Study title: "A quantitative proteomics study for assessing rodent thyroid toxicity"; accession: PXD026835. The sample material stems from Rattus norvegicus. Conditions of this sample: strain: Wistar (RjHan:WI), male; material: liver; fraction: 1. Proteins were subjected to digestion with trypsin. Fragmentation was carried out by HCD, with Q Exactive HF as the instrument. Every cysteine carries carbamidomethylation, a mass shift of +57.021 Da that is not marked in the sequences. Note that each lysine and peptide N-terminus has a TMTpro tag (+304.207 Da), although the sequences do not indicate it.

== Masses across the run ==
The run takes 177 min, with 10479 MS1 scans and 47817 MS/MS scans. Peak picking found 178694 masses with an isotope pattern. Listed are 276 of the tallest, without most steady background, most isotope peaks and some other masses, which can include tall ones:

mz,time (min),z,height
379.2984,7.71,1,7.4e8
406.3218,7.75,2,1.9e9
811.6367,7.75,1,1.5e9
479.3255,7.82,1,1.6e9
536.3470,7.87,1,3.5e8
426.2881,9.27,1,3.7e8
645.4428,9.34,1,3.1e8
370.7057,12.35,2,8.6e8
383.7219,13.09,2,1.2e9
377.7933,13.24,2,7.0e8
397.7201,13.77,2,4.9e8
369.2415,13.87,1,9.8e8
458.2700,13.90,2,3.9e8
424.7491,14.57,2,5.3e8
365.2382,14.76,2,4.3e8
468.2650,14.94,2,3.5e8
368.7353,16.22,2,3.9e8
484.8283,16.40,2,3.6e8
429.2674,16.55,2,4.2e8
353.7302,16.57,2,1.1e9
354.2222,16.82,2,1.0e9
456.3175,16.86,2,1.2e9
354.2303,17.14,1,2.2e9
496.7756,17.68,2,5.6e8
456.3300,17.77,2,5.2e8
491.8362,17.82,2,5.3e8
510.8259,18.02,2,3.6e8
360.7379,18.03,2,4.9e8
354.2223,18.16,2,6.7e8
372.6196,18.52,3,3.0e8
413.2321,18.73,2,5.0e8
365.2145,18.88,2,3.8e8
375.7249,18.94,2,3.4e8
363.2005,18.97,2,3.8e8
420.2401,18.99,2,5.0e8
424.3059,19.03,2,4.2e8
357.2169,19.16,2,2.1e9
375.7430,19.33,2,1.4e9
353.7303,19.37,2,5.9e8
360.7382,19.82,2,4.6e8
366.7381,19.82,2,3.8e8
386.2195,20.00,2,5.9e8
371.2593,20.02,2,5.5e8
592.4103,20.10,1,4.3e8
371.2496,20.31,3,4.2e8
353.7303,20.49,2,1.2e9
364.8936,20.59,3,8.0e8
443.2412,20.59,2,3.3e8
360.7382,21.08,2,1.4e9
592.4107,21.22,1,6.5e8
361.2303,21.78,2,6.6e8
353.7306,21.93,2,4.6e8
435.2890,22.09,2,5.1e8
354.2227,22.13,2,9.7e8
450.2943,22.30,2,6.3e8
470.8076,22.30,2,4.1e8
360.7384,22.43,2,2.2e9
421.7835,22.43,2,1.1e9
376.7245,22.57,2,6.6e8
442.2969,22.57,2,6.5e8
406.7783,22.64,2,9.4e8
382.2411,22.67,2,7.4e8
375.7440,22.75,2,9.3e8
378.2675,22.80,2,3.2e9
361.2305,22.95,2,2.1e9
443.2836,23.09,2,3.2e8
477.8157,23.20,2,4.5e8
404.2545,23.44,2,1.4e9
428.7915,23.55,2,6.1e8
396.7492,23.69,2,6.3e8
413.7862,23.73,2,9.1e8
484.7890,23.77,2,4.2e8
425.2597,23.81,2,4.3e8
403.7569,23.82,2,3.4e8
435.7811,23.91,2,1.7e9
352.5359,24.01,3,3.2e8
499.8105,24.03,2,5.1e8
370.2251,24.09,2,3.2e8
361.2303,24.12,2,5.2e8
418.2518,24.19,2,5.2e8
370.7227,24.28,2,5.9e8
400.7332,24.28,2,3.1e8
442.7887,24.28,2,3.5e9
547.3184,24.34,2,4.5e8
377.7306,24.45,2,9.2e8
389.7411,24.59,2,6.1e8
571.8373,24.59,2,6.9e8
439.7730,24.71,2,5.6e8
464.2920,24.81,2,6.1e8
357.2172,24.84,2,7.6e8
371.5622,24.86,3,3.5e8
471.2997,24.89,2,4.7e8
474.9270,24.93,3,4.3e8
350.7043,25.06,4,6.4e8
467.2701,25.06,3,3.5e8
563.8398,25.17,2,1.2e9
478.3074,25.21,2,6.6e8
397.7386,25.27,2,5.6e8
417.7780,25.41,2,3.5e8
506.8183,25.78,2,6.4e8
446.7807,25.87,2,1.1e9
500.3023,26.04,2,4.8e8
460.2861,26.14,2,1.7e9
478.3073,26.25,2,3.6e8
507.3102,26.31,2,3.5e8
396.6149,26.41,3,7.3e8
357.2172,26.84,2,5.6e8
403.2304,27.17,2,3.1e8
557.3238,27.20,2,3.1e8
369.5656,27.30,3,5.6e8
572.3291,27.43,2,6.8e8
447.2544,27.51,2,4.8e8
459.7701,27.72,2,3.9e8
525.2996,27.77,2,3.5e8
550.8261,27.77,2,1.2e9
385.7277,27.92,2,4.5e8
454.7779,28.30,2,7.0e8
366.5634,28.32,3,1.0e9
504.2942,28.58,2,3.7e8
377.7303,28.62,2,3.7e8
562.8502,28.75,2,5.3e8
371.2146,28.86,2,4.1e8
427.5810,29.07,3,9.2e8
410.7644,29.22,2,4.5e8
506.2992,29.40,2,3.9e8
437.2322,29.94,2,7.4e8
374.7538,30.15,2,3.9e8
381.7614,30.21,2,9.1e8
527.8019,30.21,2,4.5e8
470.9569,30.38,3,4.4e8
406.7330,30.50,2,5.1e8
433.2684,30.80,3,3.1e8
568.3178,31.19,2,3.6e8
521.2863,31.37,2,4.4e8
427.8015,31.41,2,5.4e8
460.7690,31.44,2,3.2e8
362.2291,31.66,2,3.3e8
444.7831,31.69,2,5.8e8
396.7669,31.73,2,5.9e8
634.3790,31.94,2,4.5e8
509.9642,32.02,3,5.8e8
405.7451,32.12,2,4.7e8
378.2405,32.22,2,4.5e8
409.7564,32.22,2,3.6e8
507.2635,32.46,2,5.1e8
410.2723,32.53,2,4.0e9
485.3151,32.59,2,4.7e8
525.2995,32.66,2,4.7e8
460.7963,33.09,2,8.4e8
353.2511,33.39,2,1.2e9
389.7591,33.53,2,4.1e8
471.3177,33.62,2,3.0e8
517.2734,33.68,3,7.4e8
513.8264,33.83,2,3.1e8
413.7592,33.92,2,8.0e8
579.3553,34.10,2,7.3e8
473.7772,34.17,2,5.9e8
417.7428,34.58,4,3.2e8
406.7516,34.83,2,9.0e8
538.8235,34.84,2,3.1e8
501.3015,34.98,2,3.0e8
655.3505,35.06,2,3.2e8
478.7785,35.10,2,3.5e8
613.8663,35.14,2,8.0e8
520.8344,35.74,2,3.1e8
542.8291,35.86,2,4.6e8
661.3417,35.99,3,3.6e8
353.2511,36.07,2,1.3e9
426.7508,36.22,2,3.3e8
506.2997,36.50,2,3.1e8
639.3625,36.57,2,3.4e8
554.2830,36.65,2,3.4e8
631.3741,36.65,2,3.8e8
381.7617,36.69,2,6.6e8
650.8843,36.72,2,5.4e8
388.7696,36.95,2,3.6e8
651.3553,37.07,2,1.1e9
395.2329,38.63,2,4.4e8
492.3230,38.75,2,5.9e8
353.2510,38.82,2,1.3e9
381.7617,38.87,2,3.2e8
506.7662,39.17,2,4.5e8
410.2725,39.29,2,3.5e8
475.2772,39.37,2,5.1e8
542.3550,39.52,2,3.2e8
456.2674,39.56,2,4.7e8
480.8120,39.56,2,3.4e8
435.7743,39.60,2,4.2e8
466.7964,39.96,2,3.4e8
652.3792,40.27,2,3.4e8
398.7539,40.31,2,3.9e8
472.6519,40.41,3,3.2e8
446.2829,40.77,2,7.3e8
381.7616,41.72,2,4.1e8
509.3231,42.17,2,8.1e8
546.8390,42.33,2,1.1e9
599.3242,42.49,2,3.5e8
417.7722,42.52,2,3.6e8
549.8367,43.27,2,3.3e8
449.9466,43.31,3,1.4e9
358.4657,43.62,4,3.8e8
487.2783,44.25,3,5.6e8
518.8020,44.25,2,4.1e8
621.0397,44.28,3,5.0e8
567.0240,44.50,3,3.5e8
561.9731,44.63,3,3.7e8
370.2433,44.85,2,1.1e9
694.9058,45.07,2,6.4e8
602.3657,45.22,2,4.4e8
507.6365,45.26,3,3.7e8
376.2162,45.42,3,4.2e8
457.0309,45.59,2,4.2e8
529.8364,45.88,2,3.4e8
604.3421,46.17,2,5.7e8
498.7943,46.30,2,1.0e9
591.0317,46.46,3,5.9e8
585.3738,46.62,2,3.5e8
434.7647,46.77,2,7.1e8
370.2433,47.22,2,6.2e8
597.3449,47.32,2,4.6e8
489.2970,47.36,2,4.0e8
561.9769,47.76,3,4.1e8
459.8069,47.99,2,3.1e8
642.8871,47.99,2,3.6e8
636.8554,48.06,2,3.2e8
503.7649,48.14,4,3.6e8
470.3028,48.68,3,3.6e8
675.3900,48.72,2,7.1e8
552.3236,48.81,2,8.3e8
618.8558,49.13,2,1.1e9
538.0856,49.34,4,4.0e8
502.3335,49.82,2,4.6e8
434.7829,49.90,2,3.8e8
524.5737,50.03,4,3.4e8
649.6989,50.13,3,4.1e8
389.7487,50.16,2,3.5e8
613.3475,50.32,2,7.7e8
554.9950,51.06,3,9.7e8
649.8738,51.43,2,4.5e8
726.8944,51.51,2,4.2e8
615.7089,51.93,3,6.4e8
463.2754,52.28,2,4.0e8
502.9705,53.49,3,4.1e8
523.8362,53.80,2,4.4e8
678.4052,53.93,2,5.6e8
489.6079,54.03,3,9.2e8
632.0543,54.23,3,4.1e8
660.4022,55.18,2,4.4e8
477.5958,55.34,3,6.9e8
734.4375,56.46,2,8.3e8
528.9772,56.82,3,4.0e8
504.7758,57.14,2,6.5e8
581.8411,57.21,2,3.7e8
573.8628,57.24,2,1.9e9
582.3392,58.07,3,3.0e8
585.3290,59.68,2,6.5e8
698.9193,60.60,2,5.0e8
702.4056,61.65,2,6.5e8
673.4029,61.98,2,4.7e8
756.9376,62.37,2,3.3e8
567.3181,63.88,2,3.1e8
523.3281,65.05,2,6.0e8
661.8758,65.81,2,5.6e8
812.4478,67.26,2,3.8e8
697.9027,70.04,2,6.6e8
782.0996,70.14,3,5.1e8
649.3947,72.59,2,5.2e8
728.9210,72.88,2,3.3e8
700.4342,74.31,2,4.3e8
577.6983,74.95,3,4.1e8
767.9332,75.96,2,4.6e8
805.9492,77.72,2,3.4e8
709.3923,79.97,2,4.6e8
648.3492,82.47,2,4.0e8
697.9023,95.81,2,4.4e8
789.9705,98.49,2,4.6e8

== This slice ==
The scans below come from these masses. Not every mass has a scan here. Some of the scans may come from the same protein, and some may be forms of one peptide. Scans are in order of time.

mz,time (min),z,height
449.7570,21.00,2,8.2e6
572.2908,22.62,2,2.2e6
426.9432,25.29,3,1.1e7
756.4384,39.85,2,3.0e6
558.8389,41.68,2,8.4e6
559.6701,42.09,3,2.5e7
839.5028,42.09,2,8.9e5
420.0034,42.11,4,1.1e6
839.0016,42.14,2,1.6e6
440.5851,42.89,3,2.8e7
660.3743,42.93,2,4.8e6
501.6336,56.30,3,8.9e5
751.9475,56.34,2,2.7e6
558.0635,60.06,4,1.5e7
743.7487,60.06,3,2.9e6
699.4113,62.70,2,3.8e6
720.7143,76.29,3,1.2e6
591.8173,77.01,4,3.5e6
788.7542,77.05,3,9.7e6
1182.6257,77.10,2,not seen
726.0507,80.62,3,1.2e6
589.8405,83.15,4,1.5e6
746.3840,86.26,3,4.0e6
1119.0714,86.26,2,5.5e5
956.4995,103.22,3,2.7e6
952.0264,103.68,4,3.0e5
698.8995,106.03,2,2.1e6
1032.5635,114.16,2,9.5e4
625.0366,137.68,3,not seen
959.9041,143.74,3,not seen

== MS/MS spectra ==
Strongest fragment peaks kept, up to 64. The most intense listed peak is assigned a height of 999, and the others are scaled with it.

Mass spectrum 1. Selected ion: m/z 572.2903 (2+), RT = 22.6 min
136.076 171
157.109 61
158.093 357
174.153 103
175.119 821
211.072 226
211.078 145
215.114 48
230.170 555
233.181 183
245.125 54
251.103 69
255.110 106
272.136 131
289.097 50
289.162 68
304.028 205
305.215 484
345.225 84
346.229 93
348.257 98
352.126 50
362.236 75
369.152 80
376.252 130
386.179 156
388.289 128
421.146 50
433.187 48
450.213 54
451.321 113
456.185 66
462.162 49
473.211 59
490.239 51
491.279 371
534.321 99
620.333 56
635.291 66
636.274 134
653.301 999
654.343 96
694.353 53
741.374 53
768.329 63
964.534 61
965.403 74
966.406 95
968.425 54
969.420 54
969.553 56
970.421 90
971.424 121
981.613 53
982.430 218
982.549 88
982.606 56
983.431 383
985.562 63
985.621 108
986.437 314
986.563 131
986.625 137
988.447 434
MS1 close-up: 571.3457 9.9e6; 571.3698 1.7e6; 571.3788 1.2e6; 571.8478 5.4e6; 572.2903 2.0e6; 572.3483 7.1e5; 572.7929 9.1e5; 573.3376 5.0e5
Peaks accounted for:
y1+ +R 175.12
y2+ +N 289.16
y4+ +SN 490.24
y5+ +Y 653.30
y6+ +D 768.33
b1+ +A 376.25
b2+ +D 491.28
b3+ +Y 654.34
b4+ +S 741.37
y1-H2O+ 157.11
y1-NH3+ 158.09
y2-NH3+ 272.14
y3-NH3+ 386.18
y4-NH3+ 473.21
y5-H2O+ 635.29
y5-NH3+ 636.27
a1+ 348.26
Y immonium 136.08
intact tag 305.22
Match: ADYSNNR, probability 0.99
From: Beta-glucuronidase (Gusb, P06760)

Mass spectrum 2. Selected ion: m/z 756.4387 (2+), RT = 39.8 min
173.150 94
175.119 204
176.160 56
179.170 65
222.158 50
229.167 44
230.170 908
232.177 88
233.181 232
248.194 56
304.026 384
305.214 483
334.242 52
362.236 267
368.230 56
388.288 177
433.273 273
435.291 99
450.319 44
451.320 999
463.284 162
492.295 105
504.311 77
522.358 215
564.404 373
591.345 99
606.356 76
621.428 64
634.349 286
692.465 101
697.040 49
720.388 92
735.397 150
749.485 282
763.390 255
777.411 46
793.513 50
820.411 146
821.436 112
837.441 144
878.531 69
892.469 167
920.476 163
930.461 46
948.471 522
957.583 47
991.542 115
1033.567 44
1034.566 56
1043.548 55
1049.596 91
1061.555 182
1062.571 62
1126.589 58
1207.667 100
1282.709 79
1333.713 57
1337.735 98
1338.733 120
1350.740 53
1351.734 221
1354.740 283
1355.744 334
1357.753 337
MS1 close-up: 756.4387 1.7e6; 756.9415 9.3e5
Peaks accounted for:
y1+ +K 451.32
y2+ +L 564.40
y3+ +Q 692.47
y4+ +G 749.49
y5+ +E 878.53
y7+ +GN 1049.60
b1+ +G 362.24
b2+ +T 463.28
b4+ +GN 634.35
b5+ +E 763.39
b6+ +G 820.41
b7+ +Q 948.47
b8+ +L 1061.56
b7-H2O+ 930.46
b8-H2O+ 1043.55
a1+ 334.24
a2+ 435.29
a4+ 606.36
a5+ 735.40
a7+ 920.48
a8+ 1033.57
intact tag 305.21
a8+ isotope 1034.57
Match: GTGNEGQLK, probability 0.99
From: Beta-glucuronidase (Gusb, P06760)

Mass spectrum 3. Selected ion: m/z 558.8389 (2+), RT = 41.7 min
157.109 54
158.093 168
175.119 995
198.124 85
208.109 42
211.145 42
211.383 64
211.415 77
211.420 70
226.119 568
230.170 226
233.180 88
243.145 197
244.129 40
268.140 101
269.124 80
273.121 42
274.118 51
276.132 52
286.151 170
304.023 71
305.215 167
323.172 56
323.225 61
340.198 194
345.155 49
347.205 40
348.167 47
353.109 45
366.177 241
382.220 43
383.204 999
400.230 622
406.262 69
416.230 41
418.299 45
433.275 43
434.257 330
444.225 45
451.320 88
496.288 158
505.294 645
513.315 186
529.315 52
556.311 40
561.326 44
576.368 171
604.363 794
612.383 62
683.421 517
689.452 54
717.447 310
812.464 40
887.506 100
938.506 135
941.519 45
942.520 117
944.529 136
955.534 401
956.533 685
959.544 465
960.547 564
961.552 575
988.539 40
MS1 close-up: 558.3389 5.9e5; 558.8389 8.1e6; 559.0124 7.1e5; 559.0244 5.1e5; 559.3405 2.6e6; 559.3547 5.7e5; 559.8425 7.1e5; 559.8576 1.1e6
Peaks accounted for:
y1+ +R 175.12
y3+ +PQ 400.23
y4+ +L 513.32
y5+ +V 612.38
y6+ +A 683.42
b1+ +E 434.26
b2+ +A 505.29
b3+ +V 604.36
b4+ +L 717.45
y1-H2O+ 157.11
y1-NH3+ 158.09
y2-NH3+ 286.15
y3-H2O+ 382.22
y3-NH3+ 383.20
y4-NH3+ 496.29
a1+ 406.26
a3+ 576.37
a4+ 689.45
internal PQ-CO 198.12
internal LP 211.15
internal PQ 226.12
intact tag 305.22
Match: EAVLPQR, probability 0.99
From: Beta-glucuronidase (Gusb, P06760)

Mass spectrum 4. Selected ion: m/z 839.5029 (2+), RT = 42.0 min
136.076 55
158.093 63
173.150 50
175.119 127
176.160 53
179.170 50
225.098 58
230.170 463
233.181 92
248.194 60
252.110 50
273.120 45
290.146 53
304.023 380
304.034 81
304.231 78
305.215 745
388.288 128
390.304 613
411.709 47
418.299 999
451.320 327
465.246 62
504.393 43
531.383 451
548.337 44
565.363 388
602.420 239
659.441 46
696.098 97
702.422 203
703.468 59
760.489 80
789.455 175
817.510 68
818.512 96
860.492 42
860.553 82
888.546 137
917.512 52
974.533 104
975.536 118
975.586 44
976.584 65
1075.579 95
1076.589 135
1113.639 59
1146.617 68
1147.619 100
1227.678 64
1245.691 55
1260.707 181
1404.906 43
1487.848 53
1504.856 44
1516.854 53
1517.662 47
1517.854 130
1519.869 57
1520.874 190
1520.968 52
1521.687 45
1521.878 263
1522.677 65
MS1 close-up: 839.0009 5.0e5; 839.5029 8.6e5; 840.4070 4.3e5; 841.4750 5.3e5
Peaks accounted for:
y1+ +K 451.32
y2+ +N 565.36
y3+ +H 702.42
y4+ +S 789.46
y5+ +A 860.49
y6+ +G 917.51
y7+ +G 974.53
y8+ +T 1075.58
y9+ +A 1146.62
b1+ +I 418.30
b2+ +L 531.38
b3+ +A 602.42
b4+ +T 703.47
b5+ +G 760.49
b6+ +G 817.51
b7+ +A 888.55
b8+ +S 975.59
y2-NH3+ 548.34
a1+ 390.30
a7+ 860.55
internal SH 225.10
internal HN 252.11
internal GGAS 273.12
intact tag 305.22
b6+ isotope 818.51
y7+ isotope 975.54
b8+ isotope 976.58
y8+ isotope 1076.59
y9+ isotope 1147.62
Match: ILATGGASHNK with an M+1 precursor, probability 0.99
From: Xylulose kinase (Xylb, Q3MIF4)

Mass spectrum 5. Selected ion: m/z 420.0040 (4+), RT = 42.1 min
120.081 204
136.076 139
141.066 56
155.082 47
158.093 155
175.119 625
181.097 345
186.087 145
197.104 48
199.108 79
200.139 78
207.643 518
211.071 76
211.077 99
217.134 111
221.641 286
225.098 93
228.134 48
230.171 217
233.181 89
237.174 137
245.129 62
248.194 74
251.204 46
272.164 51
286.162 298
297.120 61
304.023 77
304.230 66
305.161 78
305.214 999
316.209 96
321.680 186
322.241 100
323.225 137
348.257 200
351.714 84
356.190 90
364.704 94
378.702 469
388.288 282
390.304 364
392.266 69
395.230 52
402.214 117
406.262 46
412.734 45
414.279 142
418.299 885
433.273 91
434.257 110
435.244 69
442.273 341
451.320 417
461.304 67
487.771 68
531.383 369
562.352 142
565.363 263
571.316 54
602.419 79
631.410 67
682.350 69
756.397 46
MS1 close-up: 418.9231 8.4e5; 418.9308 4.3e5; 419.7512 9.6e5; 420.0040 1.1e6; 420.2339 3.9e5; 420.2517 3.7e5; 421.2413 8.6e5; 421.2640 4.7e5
Peaks accounted for:
y1+ +K 451.32
y2+ +N 565.36
y3++ +H 351.71
y4++ +S 395.23
y7++ +GGA 487.77
b1+ +I 418.30
b2+ +L 531.38
b3+ +A 602.42
a1+ 390.30
internal GGA 186.09
intact tag 305.21
Match: ILATGGASHNK, probability 0.99
From: Xylulose kinase (Xylb, Q3MIF4)

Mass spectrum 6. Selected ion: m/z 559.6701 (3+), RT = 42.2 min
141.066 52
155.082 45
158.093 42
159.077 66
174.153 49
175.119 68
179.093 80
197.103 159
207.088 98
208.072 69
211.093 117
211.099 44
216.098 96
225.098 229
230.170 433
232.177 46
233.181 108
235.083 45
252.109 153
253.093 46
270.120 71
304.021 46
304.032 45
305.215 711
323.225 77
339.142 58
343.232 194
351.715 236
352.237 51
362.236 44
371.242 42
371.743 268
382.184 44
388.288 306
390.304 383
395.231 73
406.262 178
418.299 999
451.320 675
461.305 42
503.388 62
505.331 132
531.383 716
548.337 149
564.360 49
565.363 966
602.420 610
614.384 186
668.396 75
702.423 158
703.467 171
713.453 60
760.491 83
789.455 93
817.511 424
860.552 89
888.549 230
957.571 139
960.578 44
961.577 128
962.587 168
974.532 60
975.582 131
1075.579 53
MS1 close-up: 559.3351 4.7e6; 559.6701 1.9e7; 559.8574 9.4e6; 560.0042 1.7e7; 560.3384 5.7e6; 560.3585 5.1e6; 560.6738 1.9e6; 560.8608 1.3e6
The same neutral mass as scan 5, in a different charge state and at about the same time. The peaks in common include scan 5's b1+, b2+, b3+, y1+, y2+, y3++ and y4++.
Peaks accounted for:
y1+ +K 451.32
y2+ +N 565.36
y3+ +H 702.42
y3++ 351.72
y4+ +S 789.46
y4++ 395.23
y7+ +GGA 974.53
y8+ +T 1075.58
b1+ +I 418.30
b2+ +L 531.38
b3+ +A 602.42
b4+ +T 703.47
b5+ +G 760.49
b6+ +G 817.51
b7+ +A 888.55
b8+ +S 975.58
y2-NH3+ 548.34
b8-H2O+ 957.57
a1+ 390.30
a2+ 503.39
a7+ 860.55
internal TG-H2O 141.07
internal TG 159.08
internal SH-CO 197.10
internal SH-H2O 207.09
internal TGG 216.10
internal SH 225.10
internal HN 252.11
internal SHN 339.14
intact tag 305.22
Match: ILATGGASHNK, probability 0.99
From: Xylulose kinase (Xylb, Q3MIF4)

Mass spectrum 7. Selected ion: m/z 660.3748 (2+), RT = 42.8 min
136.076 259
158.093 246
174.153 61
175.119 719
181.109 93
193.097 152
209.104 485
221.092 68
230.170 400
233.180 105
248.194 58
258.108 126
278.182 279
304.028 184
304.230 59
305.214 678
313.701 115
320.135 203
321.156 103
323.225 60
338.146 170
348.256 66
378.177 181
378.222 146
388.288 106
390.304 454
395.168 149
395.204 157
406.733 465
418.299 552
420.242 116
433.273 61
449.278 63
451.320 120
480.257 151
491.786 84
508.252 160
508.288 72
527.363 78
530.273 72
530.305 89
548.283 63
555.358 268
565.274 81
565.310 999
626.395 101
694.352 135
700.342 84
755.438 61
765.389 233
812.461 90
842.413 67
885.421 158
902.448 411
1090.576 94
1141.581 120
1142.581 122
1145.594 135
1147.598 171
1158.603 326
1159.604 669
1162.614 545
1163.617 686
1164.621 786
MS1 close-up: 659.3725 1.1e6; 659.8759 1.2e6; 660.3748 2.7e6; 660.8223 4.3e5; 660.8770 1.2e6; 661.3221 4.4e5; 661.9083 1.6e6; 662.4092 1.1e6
Peaks accounted for:
y1+ +R 175.12
y3+ +GY 395.20
y4+ +L 508.29
y5+ +G 565.31
y6+ +E 694.35
y7+ +A 765.39
y8+ +H 902.45
b1+ +I 418.30
b2+ +H 555.36
b3+ +A 626.40
b4+ +E 755.44
b4++ 378.22
b5+ +G 812.46
b5++ 406.73
b7++ +LG 491.79
y1-NH3+ 158.09
y2-NH3+ 321.16
y3-NH3+ 378.18
y5-NH3+ 548.28
y8-NH3+ 885.42
a1+ 390.30
a2+ 527.36
internal HA-CO 181.11
internal GY-CO 193.10
internal HA 209.10
internal GY 221.09
internal AEG 258.11
internal HAE-H2O 320.14
internal HAE 338.15
internal HAEG 395.17
Y immonium 136.08
intact tag 305.21
Match: IHAEGLGYR, probability 0.99
From: Xylulose kinase (Xylb, Q3MIF4)

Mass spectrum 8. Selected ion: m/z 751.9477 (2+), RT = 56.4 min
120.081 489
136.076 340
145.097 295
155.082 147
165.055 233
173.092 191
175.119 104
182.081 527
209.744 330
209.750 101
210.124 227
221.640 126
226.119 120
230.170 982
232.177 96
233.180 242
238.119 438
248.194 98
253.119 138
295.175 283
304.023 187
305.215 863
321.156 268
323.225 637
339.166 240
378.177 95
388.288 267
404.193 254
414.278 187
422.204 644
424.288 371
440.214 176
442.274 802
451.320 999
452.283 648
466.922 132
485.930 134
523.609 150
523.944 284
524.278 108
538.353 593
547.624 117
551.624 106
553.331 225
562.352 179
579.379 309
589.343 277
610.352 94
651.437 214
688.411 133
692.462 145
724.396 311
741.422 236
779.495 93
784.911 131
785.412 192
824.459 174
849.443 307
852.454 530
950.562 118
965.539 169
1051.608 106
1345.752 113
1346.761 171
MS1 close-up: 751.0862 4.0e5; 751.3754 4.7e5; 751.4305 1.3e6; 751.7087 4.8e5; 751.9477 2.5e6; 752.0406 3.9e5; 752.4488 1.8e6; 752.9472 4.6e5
Peaks accounted for:
y1+ +K 451.32
y2+ +S 538.35
y3+ +I 651.44
y4+ +Q 779.50
y6+ +GN 950.56
y7+ +T 1051.61
b1+ +F 452.28
b2+ +T 553.33
b3+ +G 610.35
b4+ +N 724.40
b5+ +Q 852.45
b6+ +I 965.54
a1+ 424.29
a5+ 824.46
F immonium 120.08
intact tag 305.22
Match: FTGNQISK, probability 0.99
From: Xylulose kinase (Xylb, Q3MIF4)

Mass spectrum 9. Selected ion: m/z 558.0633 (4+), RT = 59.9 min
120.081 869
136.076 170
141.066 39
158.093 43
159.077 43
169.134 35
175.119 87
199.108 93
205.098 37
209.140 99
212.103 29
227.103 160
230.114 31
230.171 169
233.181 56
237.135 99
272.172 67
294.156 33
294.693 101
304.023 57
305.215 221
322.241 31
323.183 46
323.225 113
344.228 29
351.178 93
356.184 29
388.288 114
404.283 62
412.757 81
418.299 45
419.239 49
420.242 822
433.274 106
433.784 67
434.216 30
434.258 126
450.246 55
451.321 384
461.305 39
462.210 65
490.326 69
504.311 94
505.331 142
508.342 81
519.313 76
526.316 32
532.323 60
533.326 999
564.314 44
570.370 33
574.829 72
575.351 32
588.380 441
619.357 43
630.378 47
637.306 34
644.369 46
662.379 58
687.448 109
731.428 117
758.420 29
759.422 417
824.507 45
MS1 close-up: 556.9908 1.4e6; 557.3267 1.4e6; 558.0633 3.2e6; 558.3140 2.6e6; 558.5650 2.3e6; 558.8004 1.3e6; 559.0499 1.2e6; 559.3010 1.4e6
Peaks accounted for:
y1+ +K 451.32
y2+ +H 588.38
y2++ 294.69
y3+ +V 687.45
y3++ 344.23
y4+ +H 824.51
y4++ 412.76
y7++ +GGV 519.31
y10++ +GTQ 662.38
b1+ +D 420.24
b2+ +L 533.33
b3+ +P 630.38
b4+ +E 759.42
y2-H2O+ 570.37
y8-NH3++ 574.83
a2+ 505.33
a4+ 731.43
internal GT-H2O 141.07
internal GT 159.08
internal PE-CO 199.11
internal FG 205.10
internal VH-CO 209.14
internal TQ-H2O 212.10
internal PE 227.10
internal TQ 230.11
internal VH 237.14
internal GVH 294.16
internal GGVH 351.18
F immonium 120.08
intact tag 305.22
Match: DLPEFGTQGGVHVHK, probability 0.99
From: Xylulose kinase (Xylb, Q3MIF4)

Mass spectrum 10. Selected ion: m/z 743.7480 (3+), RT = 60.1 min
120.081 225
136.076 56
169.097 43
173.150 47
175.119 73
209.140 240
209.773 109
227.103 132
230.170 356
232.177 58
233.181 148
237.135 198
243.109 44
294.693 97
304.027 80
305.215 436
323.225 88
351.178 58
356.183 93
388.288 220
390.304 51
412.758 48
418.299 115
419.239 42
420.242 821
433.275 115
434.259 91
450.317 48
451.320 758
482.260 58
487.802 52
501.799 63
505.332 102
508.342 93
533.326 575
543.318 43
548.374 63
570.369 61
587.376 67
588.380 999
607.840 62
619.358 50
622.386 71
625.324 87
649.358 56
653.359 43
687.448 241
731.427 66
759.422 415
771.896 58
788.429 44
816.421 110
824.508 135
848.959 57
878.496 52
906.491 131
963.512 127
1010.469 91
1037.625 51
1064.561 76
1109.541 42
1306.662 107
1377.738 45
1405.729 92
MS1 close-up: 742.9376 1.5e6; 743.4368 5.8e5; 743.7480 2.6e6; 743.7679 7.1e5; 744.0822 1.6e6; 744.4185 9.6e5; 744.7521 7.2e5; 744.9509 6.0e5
The same neutral mass as scan 9, in a different charge state and at about the same time. Recurring here: that scan's b2+, b4+, y1+, y2+, y2++, y3+, y4+ and y4++.
Peaks accounted for:
y1+ +K 451.32
y2+ +H 588.38
y2++ 294.69
y3+ +V 687.45
y4+ +H 824.51
y4++ 412.76
y7+ +GGV 1037.63
y13++ 848.96
b1+ +D 420.24
b2+ +L 533.33
b4+ +PE 759.42
b5+ +F 906.49
b6+ +G 963.51
b7+ +T 1064.56
b10+ +QGG 1306.66
b11+ +V 1405.73
b12++ +H 771.90
y2-H2O+ 570.37
a2+ 505.33
a4+ 731.43
a5+ 878.50
a11+ 1377.74
internal VH-CO 209.14
internal PE 227.10
internal VH 237.14
internal QGG 243.11
internal GGVH 351.18
F immonium 120.08
intact tag 305.22
Match: DLPEFGTQGGVHVHK, probability 0.99
From: Xylulose kinase (Xylb, Q3MIF4)

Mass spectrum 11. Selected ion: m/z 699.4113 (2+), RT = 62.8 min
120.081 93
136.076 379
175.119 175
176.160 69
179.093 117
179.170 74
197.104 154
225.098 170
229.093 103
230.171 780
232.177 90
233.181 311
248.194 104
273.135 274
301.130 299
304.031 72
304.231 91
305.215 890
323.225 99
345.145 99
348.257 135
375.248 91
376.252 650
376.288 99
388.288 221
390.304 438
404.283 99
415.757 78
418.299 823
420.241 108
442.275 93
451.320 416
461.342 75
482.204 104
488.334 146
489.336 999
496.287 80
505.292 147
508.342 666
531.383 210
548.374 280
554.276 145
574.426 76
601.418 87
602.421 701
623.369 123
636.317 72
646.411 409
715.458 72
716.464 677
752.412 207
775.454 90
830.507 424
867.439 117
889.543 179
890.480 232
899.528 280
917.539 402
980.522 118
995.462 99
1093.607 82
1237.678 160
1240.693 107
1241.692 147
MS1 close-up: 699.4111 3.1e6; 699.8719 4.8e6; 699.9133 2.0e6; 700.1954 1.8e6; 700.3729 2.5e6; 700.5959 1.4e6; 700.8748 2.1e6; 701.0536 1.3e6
Peaks accounted for:
y1+ +K 451.32
y2+ +G 508.34
y3+ +D 623.37
y4+ +E 752.41
y5+ +D 867.44
y6+ +L 980.52
b1+ +L 418.30
b2+ +L 531.38
b3+ +D 646.41
b4+ +E 775.45
b5+ +D 890.48
a1+ 390.30
intact tag 305.22
Match: LLDEDGK, probability 0.99
From: Beta-glucuronidase (Gusb, P06760)

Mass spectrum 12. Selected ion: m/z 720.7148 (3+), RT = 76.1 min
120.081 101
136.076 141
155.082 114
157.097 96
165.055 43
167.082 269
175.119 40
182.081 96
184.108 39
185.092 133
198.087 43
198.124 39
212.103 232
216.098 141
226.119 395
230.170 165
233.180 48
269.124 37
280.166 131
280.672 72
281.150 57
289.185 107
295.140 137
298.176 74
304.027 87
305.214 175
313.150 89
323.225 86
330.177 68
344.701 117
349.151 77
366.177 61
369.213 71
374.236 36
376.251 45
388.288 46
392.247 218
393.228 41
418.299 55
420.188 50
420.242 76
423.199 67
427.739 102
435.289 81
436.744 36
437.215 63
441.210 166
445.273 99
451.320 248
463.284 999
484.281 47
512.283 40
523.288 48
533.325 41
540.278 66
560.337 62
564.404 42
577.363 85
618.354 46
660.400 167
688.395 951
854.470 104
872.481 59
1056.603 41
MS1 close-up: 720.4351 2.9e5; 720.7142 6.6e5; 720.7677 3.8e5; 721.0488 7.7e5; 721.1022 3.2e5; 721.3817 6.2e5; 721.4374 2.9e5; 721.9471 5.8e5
Peaks accounted for:
y1+ +Y 182.08
y2+ +V 281.15
b1+ +S 392.25
b2+ +A 463.28
b3+ +P 560.34
b4+ +Q 688.40
b6+ +PS 872.48
b8+ +LA 1056.60
b2-H2O+ 445.27
b6-H2O+ 854.47
a2+ 435.29
a4+ 660.40
internal GAS-H2O 198.09
internal GAS 216.10
internal PGA 226.12
internal NPG 269.12
internal PSL-H2O 280.17
internal QPS-H2O 295.14
internal PSL 298.18
internal QPS 313.15
internal PNPG 366.18
internal PSLA 369.21
internal PNPGA 437.22
internal PGASQ 441.21
internal PQPSL 523.29
internal PGASQV 540.28
Y immonium 136.08
intact tag 305.21
Match: SAPQPSLAATPNPGASQVY, probability 0.90
From: Xylulose kinase (Xylb, Q3MIF4)

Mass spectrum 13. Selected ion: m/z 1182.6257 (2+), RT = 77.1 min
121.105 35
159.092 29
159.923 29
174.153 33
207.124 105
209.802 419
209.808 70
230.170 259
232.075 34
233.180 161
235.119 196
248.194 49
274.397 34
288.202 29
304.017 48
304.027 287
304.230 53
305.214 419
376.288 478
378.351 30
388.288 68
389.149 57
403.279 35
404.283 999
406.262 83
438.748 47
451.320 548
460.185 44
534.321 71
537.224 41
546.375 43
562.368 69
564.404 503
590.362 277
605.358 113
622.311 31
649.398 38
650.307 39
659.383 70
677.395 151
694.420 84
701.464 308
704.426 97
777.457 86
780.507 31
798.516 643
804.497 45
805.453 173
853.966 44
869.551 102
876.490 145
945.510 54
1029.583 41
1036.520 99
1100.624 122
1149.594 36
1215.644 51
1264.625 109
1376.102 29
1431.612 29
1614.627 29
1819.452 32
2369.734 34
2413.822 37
Peaks accounted for:
y1+ +K 451.32
y2+ +L 564.40
y3+ +H 701.46
y4+ +P 798.52
y5+ +A 869.55
y6+ +C 1029.58
y7+ +A 1100.62
y8+ +D 1215.64
b1+ +V 404.28
b2+ +W 590.36
b3+ +S 677.40
b4+ +Q 805.45
b5+ +A 876.49
b6+ +C 1036.52
b8+ +LD 1264.63
y4-H2O+ 780.51
b3-H2O+ 659.38
a1+ 376.29
a2+ 562.37
a3+ 649.40
a4+ 777.46
internal PH-CO 207.12
internal AC 232.08
internal PH 235.12
internal CLD 389.15
internal ACLD 460.19
W immonium 159.09
intact tag 305.21
Match: VWSQACLDACAPHLK, probability 0.99
From: Xylulose kinase (Xylb, Q3MIF4)

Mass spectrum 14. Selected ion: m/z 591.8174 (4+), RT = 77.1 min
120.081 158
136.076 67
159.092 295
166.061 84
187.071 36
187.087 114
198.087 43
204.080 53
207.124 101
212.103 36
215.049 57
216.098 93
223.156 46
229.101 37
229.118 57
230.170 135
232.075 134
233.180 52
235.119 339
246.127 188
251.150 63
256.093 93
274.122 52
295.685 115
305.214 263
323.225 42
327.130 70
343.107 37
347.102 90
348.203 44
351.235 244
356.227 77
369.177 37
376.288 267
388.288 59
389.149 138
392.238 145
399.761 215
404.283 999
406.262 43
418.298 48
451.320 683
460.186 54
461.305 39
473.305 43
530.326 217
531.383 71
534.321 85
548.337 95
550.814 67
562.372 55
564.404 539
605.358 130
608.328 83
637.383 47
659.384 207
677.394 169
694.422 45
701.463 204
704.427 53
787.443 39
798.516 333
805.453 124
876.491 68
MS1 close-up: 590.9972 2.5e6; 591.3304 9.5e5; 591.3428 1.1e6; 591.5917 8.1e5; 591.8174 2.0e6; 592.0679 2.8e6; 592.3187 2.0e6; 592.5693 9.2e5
Same neutral mass as scan 13, in a different charge state and at about the same time. The peaks in common include scan 13's b1+, b3+, b4+, b5+, y1+, y2+, y3+ and y4+.
Peaks accounted for:
y1+ +K 451.32
y2+ +L 564.40
y3+ +H 701.46
y3++ 351.24
y4+ +P 798.52
y4++ 399.76
y7++ +ACA 550.81
y8++ +D 608.33
b1+ +V 404.28
b3+ +WS 677.39
b4+ +Q 805.45
b5+ +A 876.49
b3-H2O+ 659.38
b4-H2O+ 787.44
a1+ 376.29
a2+ 562.37
internal DA 187.07
internal SQ-H2O 198.09
internal AC-CO 204.08
internal PH-CO 207.12
internal SQ 216.10
internal HL-CO 223.16
internal LD 229.12
internal AC 232.08
internal PH 235.12
internal CL-CO 246.13
internal HL 251.15
internal CL 274.12
internal DAC 347.10
internal PHL 348.20
internal CLD 389.15
internal ACLD 460.19
W immonium 159.09
intact tag 305.21
Match: VWSQACLDACAPHLK, probability 0.99
From: Xylulose kinase (Xylb, Q3MIF4)

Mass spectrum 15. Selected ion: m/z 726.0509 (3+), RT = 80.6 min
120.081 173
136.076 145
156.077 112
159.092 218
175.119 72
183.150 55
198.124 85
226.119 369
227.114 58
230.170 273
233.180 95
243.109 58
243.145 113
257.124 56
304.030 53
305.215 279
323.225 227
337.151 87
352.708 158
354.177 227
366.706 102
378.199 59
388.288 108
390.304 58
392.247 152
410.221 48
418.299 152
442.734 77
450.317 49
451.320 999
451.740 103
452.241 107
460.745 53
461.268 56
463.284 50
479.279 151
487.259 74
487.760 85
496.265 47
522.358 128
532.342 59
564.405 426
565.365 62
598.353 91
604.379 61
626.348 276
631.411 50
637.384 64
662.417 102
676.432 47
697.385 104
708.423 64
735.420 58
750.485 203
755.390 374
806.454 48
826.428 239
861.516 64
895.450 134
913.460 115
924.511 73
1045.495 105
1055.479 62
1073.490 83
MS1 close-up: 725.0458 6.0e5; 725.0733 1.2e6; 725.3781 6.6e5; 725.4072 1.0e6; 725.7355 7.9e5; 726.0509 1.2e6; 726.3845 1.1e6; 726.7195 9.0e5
Peaks accounted for:
y1+ +K 451.32
y2+ +I 564.41
y3+ +W 750.49
b1+ +S 392.25
b2+ +S 479.28
b3+ +F 626.35
b4+ +E 755.39
b5+ +A 826.43
b6+ +S 913.46
b7+ +C 1073.49
y4-NH3+ 861.52
b2-H2O+ 461.27
b6-H2O+ 895.45
b7-H2O+ 1055.48
a3+ 598.35
a7+ 1045.50
internal PQ-CO 198.12
internal PQ 226.12
internal QQ 257.12
internal PQQ 354.18
F immonium 120.08
W immonium 159.09
intact tag 305.22
Match: SSFEASCPQQWIK, probability 0.99
From: Cytochrome c oxidase assembly factor 6 (Coa6, A0ABK0LE58)

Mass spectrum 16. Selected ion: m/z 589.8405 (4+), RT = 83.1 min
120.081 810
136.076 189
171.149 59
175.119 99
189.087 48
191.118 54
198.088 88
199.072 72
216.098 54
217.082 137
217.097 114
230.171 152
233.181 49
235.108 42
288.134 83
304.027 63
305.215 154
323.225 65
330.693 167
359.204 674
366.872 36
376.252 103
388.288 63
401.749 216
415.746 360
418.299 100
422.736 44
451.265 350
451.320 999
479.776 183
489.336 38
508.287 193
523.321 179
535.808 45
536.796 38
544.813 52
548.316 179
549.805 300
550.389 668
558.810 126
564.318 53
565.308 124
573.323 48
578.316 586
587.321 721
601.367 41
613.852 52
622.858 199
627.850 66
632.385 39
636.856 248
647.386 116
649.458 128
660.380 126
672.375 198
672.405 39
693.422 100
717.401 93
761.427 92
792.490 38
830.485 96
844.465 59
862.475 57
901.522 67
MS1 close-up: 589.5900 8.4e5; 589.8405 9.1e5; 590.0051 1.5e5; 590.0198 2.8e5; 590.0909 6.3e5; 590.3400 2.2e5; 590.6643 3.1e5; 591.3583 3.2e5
Peaks accounted for:
y1+ +K 451.32
y2+ +V 550.39
y3+ +V 649.46
b1+ +A 376.25
b2+ +F 523.32
b3+ +H 660.38
b3++ 330.69
b4+ +G 717.40
b4++ 359.20
b5+ +L 830.49
b5++ 415.75
b6+ +A 901.52
b6++ 451.27
b7++ +G 479.78
b8++ +G 508.29
b9++ +T 558.81
b10++ +G 587.32
b11++ +V 636.86
b12++ +A 672.38
b9-H2O++ 549.81
b10-H2O++ 578.32
b11-H2O++ 627.85
a3+ 632.39
internal SE-CO 189.09
internal GGT-H2O 198.09
internal SE-H2O 199.07
internal GGT 216.10
internal SE 217.08
internal FS-H2O 217.10
internal FS 235.11
F immonium 120.08
intact tag 305.22
Match: AFHGLAGGTGVAFSEVVK with an M+1 precursor, probability 0.99
From: Xylulose kinase (Xylb, Q3MIF4)

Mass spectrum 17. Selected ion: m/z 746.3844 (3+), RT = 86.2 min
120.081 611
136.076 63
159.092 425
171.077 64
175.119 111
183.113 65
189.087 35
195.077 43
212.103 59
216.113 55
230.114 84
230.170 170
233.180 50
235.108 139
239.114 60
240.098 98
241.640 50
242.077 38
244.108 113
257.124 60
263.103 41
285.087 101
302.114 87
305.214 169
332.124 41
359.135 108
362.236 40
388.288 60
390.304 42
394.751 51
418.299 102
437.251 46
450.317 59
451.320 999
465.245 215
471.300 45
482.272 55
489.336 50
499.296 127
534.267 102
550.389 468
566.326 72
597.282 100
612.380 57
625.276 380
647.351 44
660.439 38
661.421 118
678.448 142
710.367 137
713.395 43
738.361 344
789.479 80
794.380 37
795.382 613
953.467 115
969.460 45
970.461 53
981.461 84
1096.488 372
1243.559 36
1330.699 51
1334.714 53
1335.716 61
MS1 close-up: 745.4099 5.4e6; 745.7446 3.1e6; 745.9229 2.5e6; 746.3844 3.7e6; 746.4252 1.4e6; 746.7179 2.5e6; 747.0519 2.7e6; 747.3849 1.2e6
Peaks accounted for:
y1+ +K 451.32
y2+ +V 550.39
y3+ +Q 678.45
b1+ +C 465.25
b2+ +C 625.28
b3+ +L 738.36
b4+ +G 795.38
b5+ +W 981.46
b6+ +D 1096.49
b7+ +F 1243.56
y3-H2O+ 660.44
y3-NH3+ 661.42
y4-NH3+ 789.48
a1+ 437.25
a2+ 597.28
a3+ 710.37
a5+ 953.47
internal ST-H2O 171.08
internal ST 189.09
internal TQ-H2O 212.10
internal GW-CO 216.11
internal TQ 230.11
internal FS 235.11
internal GW 244.11
internal QQ 257.12
internal DF 263.10
internal WD 302.11
internal GWD 359.14
F immonium 120.08
W immonium 159.09
intact tag 305.21
Match: CCLGWDFSTQQVK, probability 0.99
From: Xylulose kinase (Xylb, Q3MIF4)

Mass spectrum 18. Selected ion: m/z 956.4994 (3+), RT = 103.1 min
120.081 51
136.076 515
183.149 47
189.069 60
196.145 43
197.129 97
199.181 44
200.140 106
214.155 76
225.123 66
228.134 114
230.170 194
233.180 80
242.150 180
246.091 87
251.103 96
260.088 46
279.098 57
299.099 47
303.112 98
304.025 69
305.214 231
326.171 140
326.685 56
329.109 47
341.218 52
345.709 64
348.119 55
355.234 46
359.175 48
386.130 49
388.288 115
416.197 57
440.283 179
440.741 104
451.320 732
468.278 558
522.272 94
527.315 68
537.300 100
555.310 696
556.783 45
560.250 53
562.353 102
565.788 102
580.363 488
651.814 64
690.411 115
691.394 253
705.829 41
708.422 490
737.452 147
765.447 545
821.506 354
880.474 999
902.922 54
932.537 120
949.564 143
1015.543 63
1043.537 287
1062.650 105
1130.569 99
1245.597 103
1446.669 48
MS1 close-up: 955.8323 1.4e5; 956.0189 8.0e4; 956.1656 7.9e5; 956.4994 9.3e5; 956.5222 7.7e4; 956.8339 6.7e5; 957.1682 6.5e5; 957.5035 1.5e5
Peaks accounted for:
y1+ +K 451.32
y2+ +E 580.36
y3+ +Q 708.42
y4+ +I 821.51
y5+ +Q 949.56
y6+ +L 1062.65
b1+ +Y 468.28
b2+ +S 555.31
b4+ +PI 765.45
b5+ +D 880.47
b6+ +Y 1043.54
b7+ +S 1130.57
b8+ +D 1245.60
b11+ +GSG 1446.67
y2-H2O+ 562.35
y3-H2O+ 690.41
y3-NH3+ 691.39
y3-H2O++ 345.71
y5-NH3+ 932.54
b2-H2O+ 537.30
a1+ 440.28
a2+ 527.32
a4+ 737.45
a6+ 1015.54
internal GM 189.07
internal NL-CO 200.14
internal LQ-CO 214.16
internal NL 228.13
internal LQ 242.15
internal MN 246.09
internal YS 251.10
internal SDG 260.09
internal DY 279.10
internal GMN 303.11
internal PID 326.17
internal NLL 341.22
internal LLQ 355.23
internal MNL 359.18
internal GMNL 416.20
Y immonium 136.08
intact tag 305.21
Match: YSPIDYSDGSGMNLLQIQEK with an M+1 precursor, probability 0.99
From: Xylulose kinase (Xylb, Q3MIF4)

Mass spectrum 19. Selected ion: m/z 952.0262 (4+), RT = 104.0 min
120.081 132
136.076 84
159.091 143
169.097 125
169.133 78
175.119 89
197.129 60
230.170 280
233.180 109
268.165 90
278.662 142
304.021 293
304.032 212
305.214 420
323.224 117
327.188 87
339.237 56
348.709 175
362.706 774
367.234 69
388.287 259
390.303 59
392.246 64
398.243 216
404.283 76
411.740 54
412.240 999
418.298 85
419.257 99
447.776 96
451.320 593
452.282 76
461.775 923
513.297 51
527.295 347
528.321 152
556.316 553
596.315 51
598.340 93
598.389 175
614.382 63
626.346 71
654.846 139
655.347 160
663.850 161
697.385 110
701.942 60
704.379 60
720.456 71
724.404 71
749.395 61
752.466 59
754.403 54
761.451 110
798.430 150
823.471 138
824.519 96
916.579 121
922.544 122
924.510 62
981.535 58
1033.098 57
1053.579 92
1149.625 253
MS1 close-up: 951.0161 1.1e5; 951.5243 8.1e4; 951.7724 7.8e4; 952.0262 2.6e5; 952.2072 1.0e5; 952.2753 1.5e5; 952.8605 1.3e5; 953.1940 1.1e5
Peaks accounted for:
y1+ +K 451.32
y2+ +F 598.39
y3+ +Y 761.45
y4+ +Y 924.51
y5+ +G 981.54
y7+ +PA 1149.63
y13++ 1033.10
b1+ +N 419.26
b2+ +H 556.32
b2++ 278.66
b3++ +P 327.19
b4+ +A 724.40
b4++ 362.71
b5+ +V 823.47
b5++ 412.24
b6+ +V 922.54
b6++ 461.78
b7+ +M 1053.58
b7++ 527.30
b9++ +WS 663.85
b9-H2O++ 654.85
b10-H2O++ 704.38
a2+ 528.32
internal PA 169.10
internal PV-CO 169.13
internal PV 197.13
internal PAV 268.17
internal PAVV 367.23
internal SSLK 720.46
internal PVSSLK 916.58
F immonium 120.08
Y immonium 136.08
W immonium 159.09
intact tag 305.21
b9-H2O++ isotope 655.35
Match: NHPAVVMWSVANEPVSSLKPAGYYFK with an M+1 precursor, probability 0.98
From: Beta-glucuronidase (Gusb, P06760)

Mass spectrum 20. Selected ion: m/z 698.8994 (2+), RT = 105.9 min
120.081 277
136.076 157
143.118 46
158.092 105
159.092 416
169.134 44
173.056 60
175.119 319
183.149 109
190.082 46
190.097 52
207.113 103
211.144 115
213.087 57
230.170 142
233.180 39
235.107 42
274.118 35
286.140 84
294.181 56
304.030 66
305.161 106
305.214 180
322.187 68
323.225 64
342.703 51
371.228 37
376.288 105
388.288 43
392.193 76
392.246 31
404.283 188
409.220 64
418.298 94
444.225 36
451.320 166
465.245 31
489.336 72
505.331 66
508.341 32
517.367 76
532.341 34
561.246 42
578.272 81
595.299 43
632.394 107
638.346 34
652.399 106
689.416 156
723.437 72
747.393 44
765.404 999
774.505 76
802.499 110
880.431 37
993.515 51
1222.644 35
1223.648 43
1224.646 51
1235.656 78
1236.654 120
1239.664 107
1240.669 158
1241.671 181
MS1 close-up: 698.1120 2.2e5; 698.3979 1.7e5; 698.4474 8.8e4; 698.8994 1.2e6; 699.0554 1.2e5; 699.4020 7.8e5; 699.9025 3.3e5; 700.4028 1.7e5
Peaks accounted for:
y1+ +R 175.12
y2+ +F 322.19
y3+ +S 409.22
y4+ +W 595.30
y6+ +GL 765.40
y7+ +D 880.43
y8+ +L 993.52
b1+ +V 404.28
b2+ +L 517.37
b3+ +D 632.39
b4+ +G 689.42
b5+ +L 802.50
y1-NH3+ 158.09
y2-NH3+ 305.16
y3-NH3+ 392.19
y4-NH3+ 578.27
y6-H2O+ 747.39
a1+ 376.29
a5+ 774.51
internal DG 173.06
internal SF-CO 207.11
internal SF 235.11
internal WS 274.12
internal LDG 286.14
internal GLWS 444.23
F immonium 120.08
W immonium 159.09
intact tag 305.21
Match: VLDGLWSFR, probability 0.99
From: Beta-glucuronidase (Gusb, P06760)

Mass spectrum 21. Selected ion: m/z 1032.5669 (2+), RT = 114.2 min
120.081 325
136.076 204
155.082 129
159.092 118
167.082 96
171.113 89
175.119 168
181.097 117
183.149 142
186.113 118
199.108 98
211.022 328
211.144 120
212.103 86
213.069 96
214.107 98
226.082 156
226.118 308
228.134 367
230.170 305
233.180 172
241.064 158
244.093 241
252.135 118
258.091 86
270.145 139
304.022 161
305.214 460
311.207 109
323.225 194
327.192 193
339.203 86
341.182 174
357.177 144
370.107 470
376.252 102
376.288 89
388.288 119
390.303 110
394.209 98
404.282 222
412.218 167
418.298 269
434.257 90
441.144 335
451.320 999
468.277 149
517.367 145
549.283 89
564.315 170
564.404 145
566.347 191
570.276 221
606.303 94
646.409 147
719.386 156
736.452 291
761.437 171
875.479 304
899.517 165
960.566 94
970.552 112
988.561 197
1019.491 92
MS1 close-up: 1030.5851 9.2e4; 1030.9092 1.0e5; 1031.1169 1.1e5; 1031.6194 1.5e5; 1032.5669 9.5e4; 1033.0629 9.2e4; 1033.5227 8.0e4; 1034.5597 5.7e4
Peaks accounted for: none
Match: none found

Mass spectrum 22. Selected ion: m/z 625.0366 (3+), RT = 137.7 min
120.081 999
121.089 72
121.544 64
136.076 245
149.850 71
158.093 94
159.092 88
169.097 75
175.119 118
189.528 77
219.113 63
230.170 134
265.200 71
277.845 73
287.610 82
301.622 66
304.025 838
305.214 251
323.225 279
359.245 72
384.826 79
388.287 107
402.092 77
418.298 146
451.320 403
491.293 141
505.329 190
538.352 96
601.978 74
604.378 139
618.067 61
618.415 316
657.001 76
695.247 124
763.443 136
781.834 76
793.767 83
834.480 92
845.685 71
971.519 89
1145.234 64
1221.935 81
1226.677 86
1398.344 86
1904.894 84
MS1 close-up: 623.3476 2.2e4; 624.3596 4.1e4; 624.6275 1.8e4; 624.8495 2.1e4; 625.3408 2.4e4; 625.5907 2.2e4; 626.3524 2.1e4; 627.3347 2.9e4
Peaks accounted for:
y1+ +R 175.12
y7+ 763.44
y8+ +A 834.48
b1+ +I 418.30
b2+ +S 505.33
b3+ +L 618.42
y1-NH3+ 158.09
F immonium 120.08
intact tag 305.21
Match: ISLVSSFAASLFLGR with an M+1 precursor, probability 0.90
From: Xylulose kinase (Xylb, Q3MIF4)

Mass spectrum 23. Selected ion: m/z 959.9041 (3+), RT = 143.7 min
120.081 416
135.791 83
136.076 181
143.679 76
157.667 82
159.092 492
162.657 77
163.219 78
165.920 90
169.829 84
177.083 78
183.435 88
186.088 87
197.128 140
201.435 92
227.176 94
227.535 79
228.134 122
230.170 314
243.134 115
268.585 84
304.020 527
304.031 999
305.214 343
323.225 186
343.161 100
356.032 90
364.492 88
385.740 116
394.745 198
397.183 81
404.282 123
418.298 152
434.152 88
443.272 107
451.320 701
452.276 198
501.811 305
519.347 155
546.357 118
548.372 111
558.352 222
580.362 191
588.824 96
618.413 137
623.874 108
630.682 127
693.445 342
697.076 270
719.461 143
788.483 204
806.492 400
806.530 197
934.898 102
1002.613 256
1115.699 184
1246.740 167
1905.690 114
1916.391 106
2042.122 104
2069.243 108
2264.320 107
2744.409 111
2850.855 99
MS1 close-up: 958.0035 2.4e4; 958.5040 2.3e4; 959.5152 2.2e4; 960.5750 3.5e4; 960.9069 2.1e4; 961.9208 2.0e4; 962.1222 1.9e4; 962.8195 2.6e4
Peaks accounted for:
y1+ +K 451.32
y2+ +E 580.36
y3+ +L 693.45
y4+ +I 806.53
b1+ +L 418.30
b2+ +T 519.35
b3+ +V 618.41
b4+ +T 719.46
b5+ +S 806.49
b7+ +PV 1002.61
b8+ +L 1115.70
b9+ +M 1246.74
b5-H2O+ 788.48
W immonium 159.09
intact tag 305.21
Match: LTVTSPVLMWVQALDLILEK, probability 0.99
From: Xylulose kinase (Xylb, Q3MIF4)

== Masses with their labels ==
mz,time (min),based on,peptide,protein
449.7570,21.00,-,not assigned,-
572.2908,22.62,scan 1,ADYSNNR,Gusb
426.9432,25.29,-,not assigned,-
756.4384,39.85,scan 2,GTGNEGQLK,Gusb
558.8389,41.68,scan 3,EAVLPQR,Gusb
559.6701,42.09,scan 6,ILATGGASHNK,Xylb
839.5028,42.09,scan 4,ILATGGASHNK with an M+1 precursor,Xylb
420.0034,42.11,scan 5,ILATGGASHNK,Xylb
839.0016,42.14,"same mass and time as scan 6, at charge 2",ILATGGASHNK,Xylb
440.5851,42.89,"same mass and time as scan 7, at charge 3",IHAEGLGYR,Xylb
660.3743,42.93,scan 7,IHAEGLGYR,Xylb
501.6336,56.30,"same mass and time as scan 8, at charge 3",FTGNQISK,Xylb
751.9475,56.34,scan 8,FTGNQISK,Xylb
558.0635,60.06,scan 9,DLPEFGTQGGVHVHK,Xylb
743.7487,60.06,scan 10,DLPEFGTQGGVHVHK,Xylb
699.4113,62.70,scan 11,LLDEDGK,Gusb
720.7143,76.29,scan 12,SAPQPSLAATPNPGASQVY,Xylb
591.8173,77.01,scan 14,VWSQACLDACAPHLK,Xylb
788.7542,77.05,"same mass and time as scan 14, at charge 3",VWSQACLDACAPHLK,Xylb
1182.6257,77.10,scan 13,VWSQACLDACAPHLK,Xylb
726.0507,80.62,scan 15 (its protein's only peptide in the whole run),SSFEASCPQQWIK,Coa6 (rests on one peptide)
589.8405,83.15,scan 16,AFHGLAGGTGVAFSEVVK with an M+1 precursor,Xylb
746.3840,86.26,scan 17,CCLGWDFSTQQVK,Xylb
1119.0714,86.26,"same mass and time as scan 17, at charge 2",CCLGWDFSTQQVK,Xylb
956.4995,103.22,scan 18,YSPIDYSDGSGMNLLQIQEK with an M+1 precursor,Xylb
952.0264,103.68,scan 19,NHPAVVMWSVANEPVSSLKPAGYYFK with an M+1 precursor,Gusb
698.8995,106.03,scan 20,VLDGLWSFR,Gusb
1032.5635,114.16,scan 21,not assigned,-
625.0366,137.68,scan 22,ISLVSSFAASLFLGR with an M+1 precursor,Xylb
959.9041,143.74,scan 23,LTVTSPVLMWVQALDLILEK,Xylb

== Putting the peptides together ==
- Scans 1, 2, 3, 11, 19 and 20: 6 peptides of Beta-glucuronidase (Gusb, P06760). These scans cover residues 40-55, 104-110, 261-267, 272-280 and 435-460 of its 648 residues.
- Scans 4, 5, 6, 7, 8, 9, 10, 12, 13, 14, 16, 17, 18, 22 and 23: 11 peptides of Xylulose kinase (Xylb, Q3MIF4). These scans cover residues 9-21, 42-56, 59-78, 171-178, 193-242, 421-429, 436-446 and 477-513 of its 536 residues.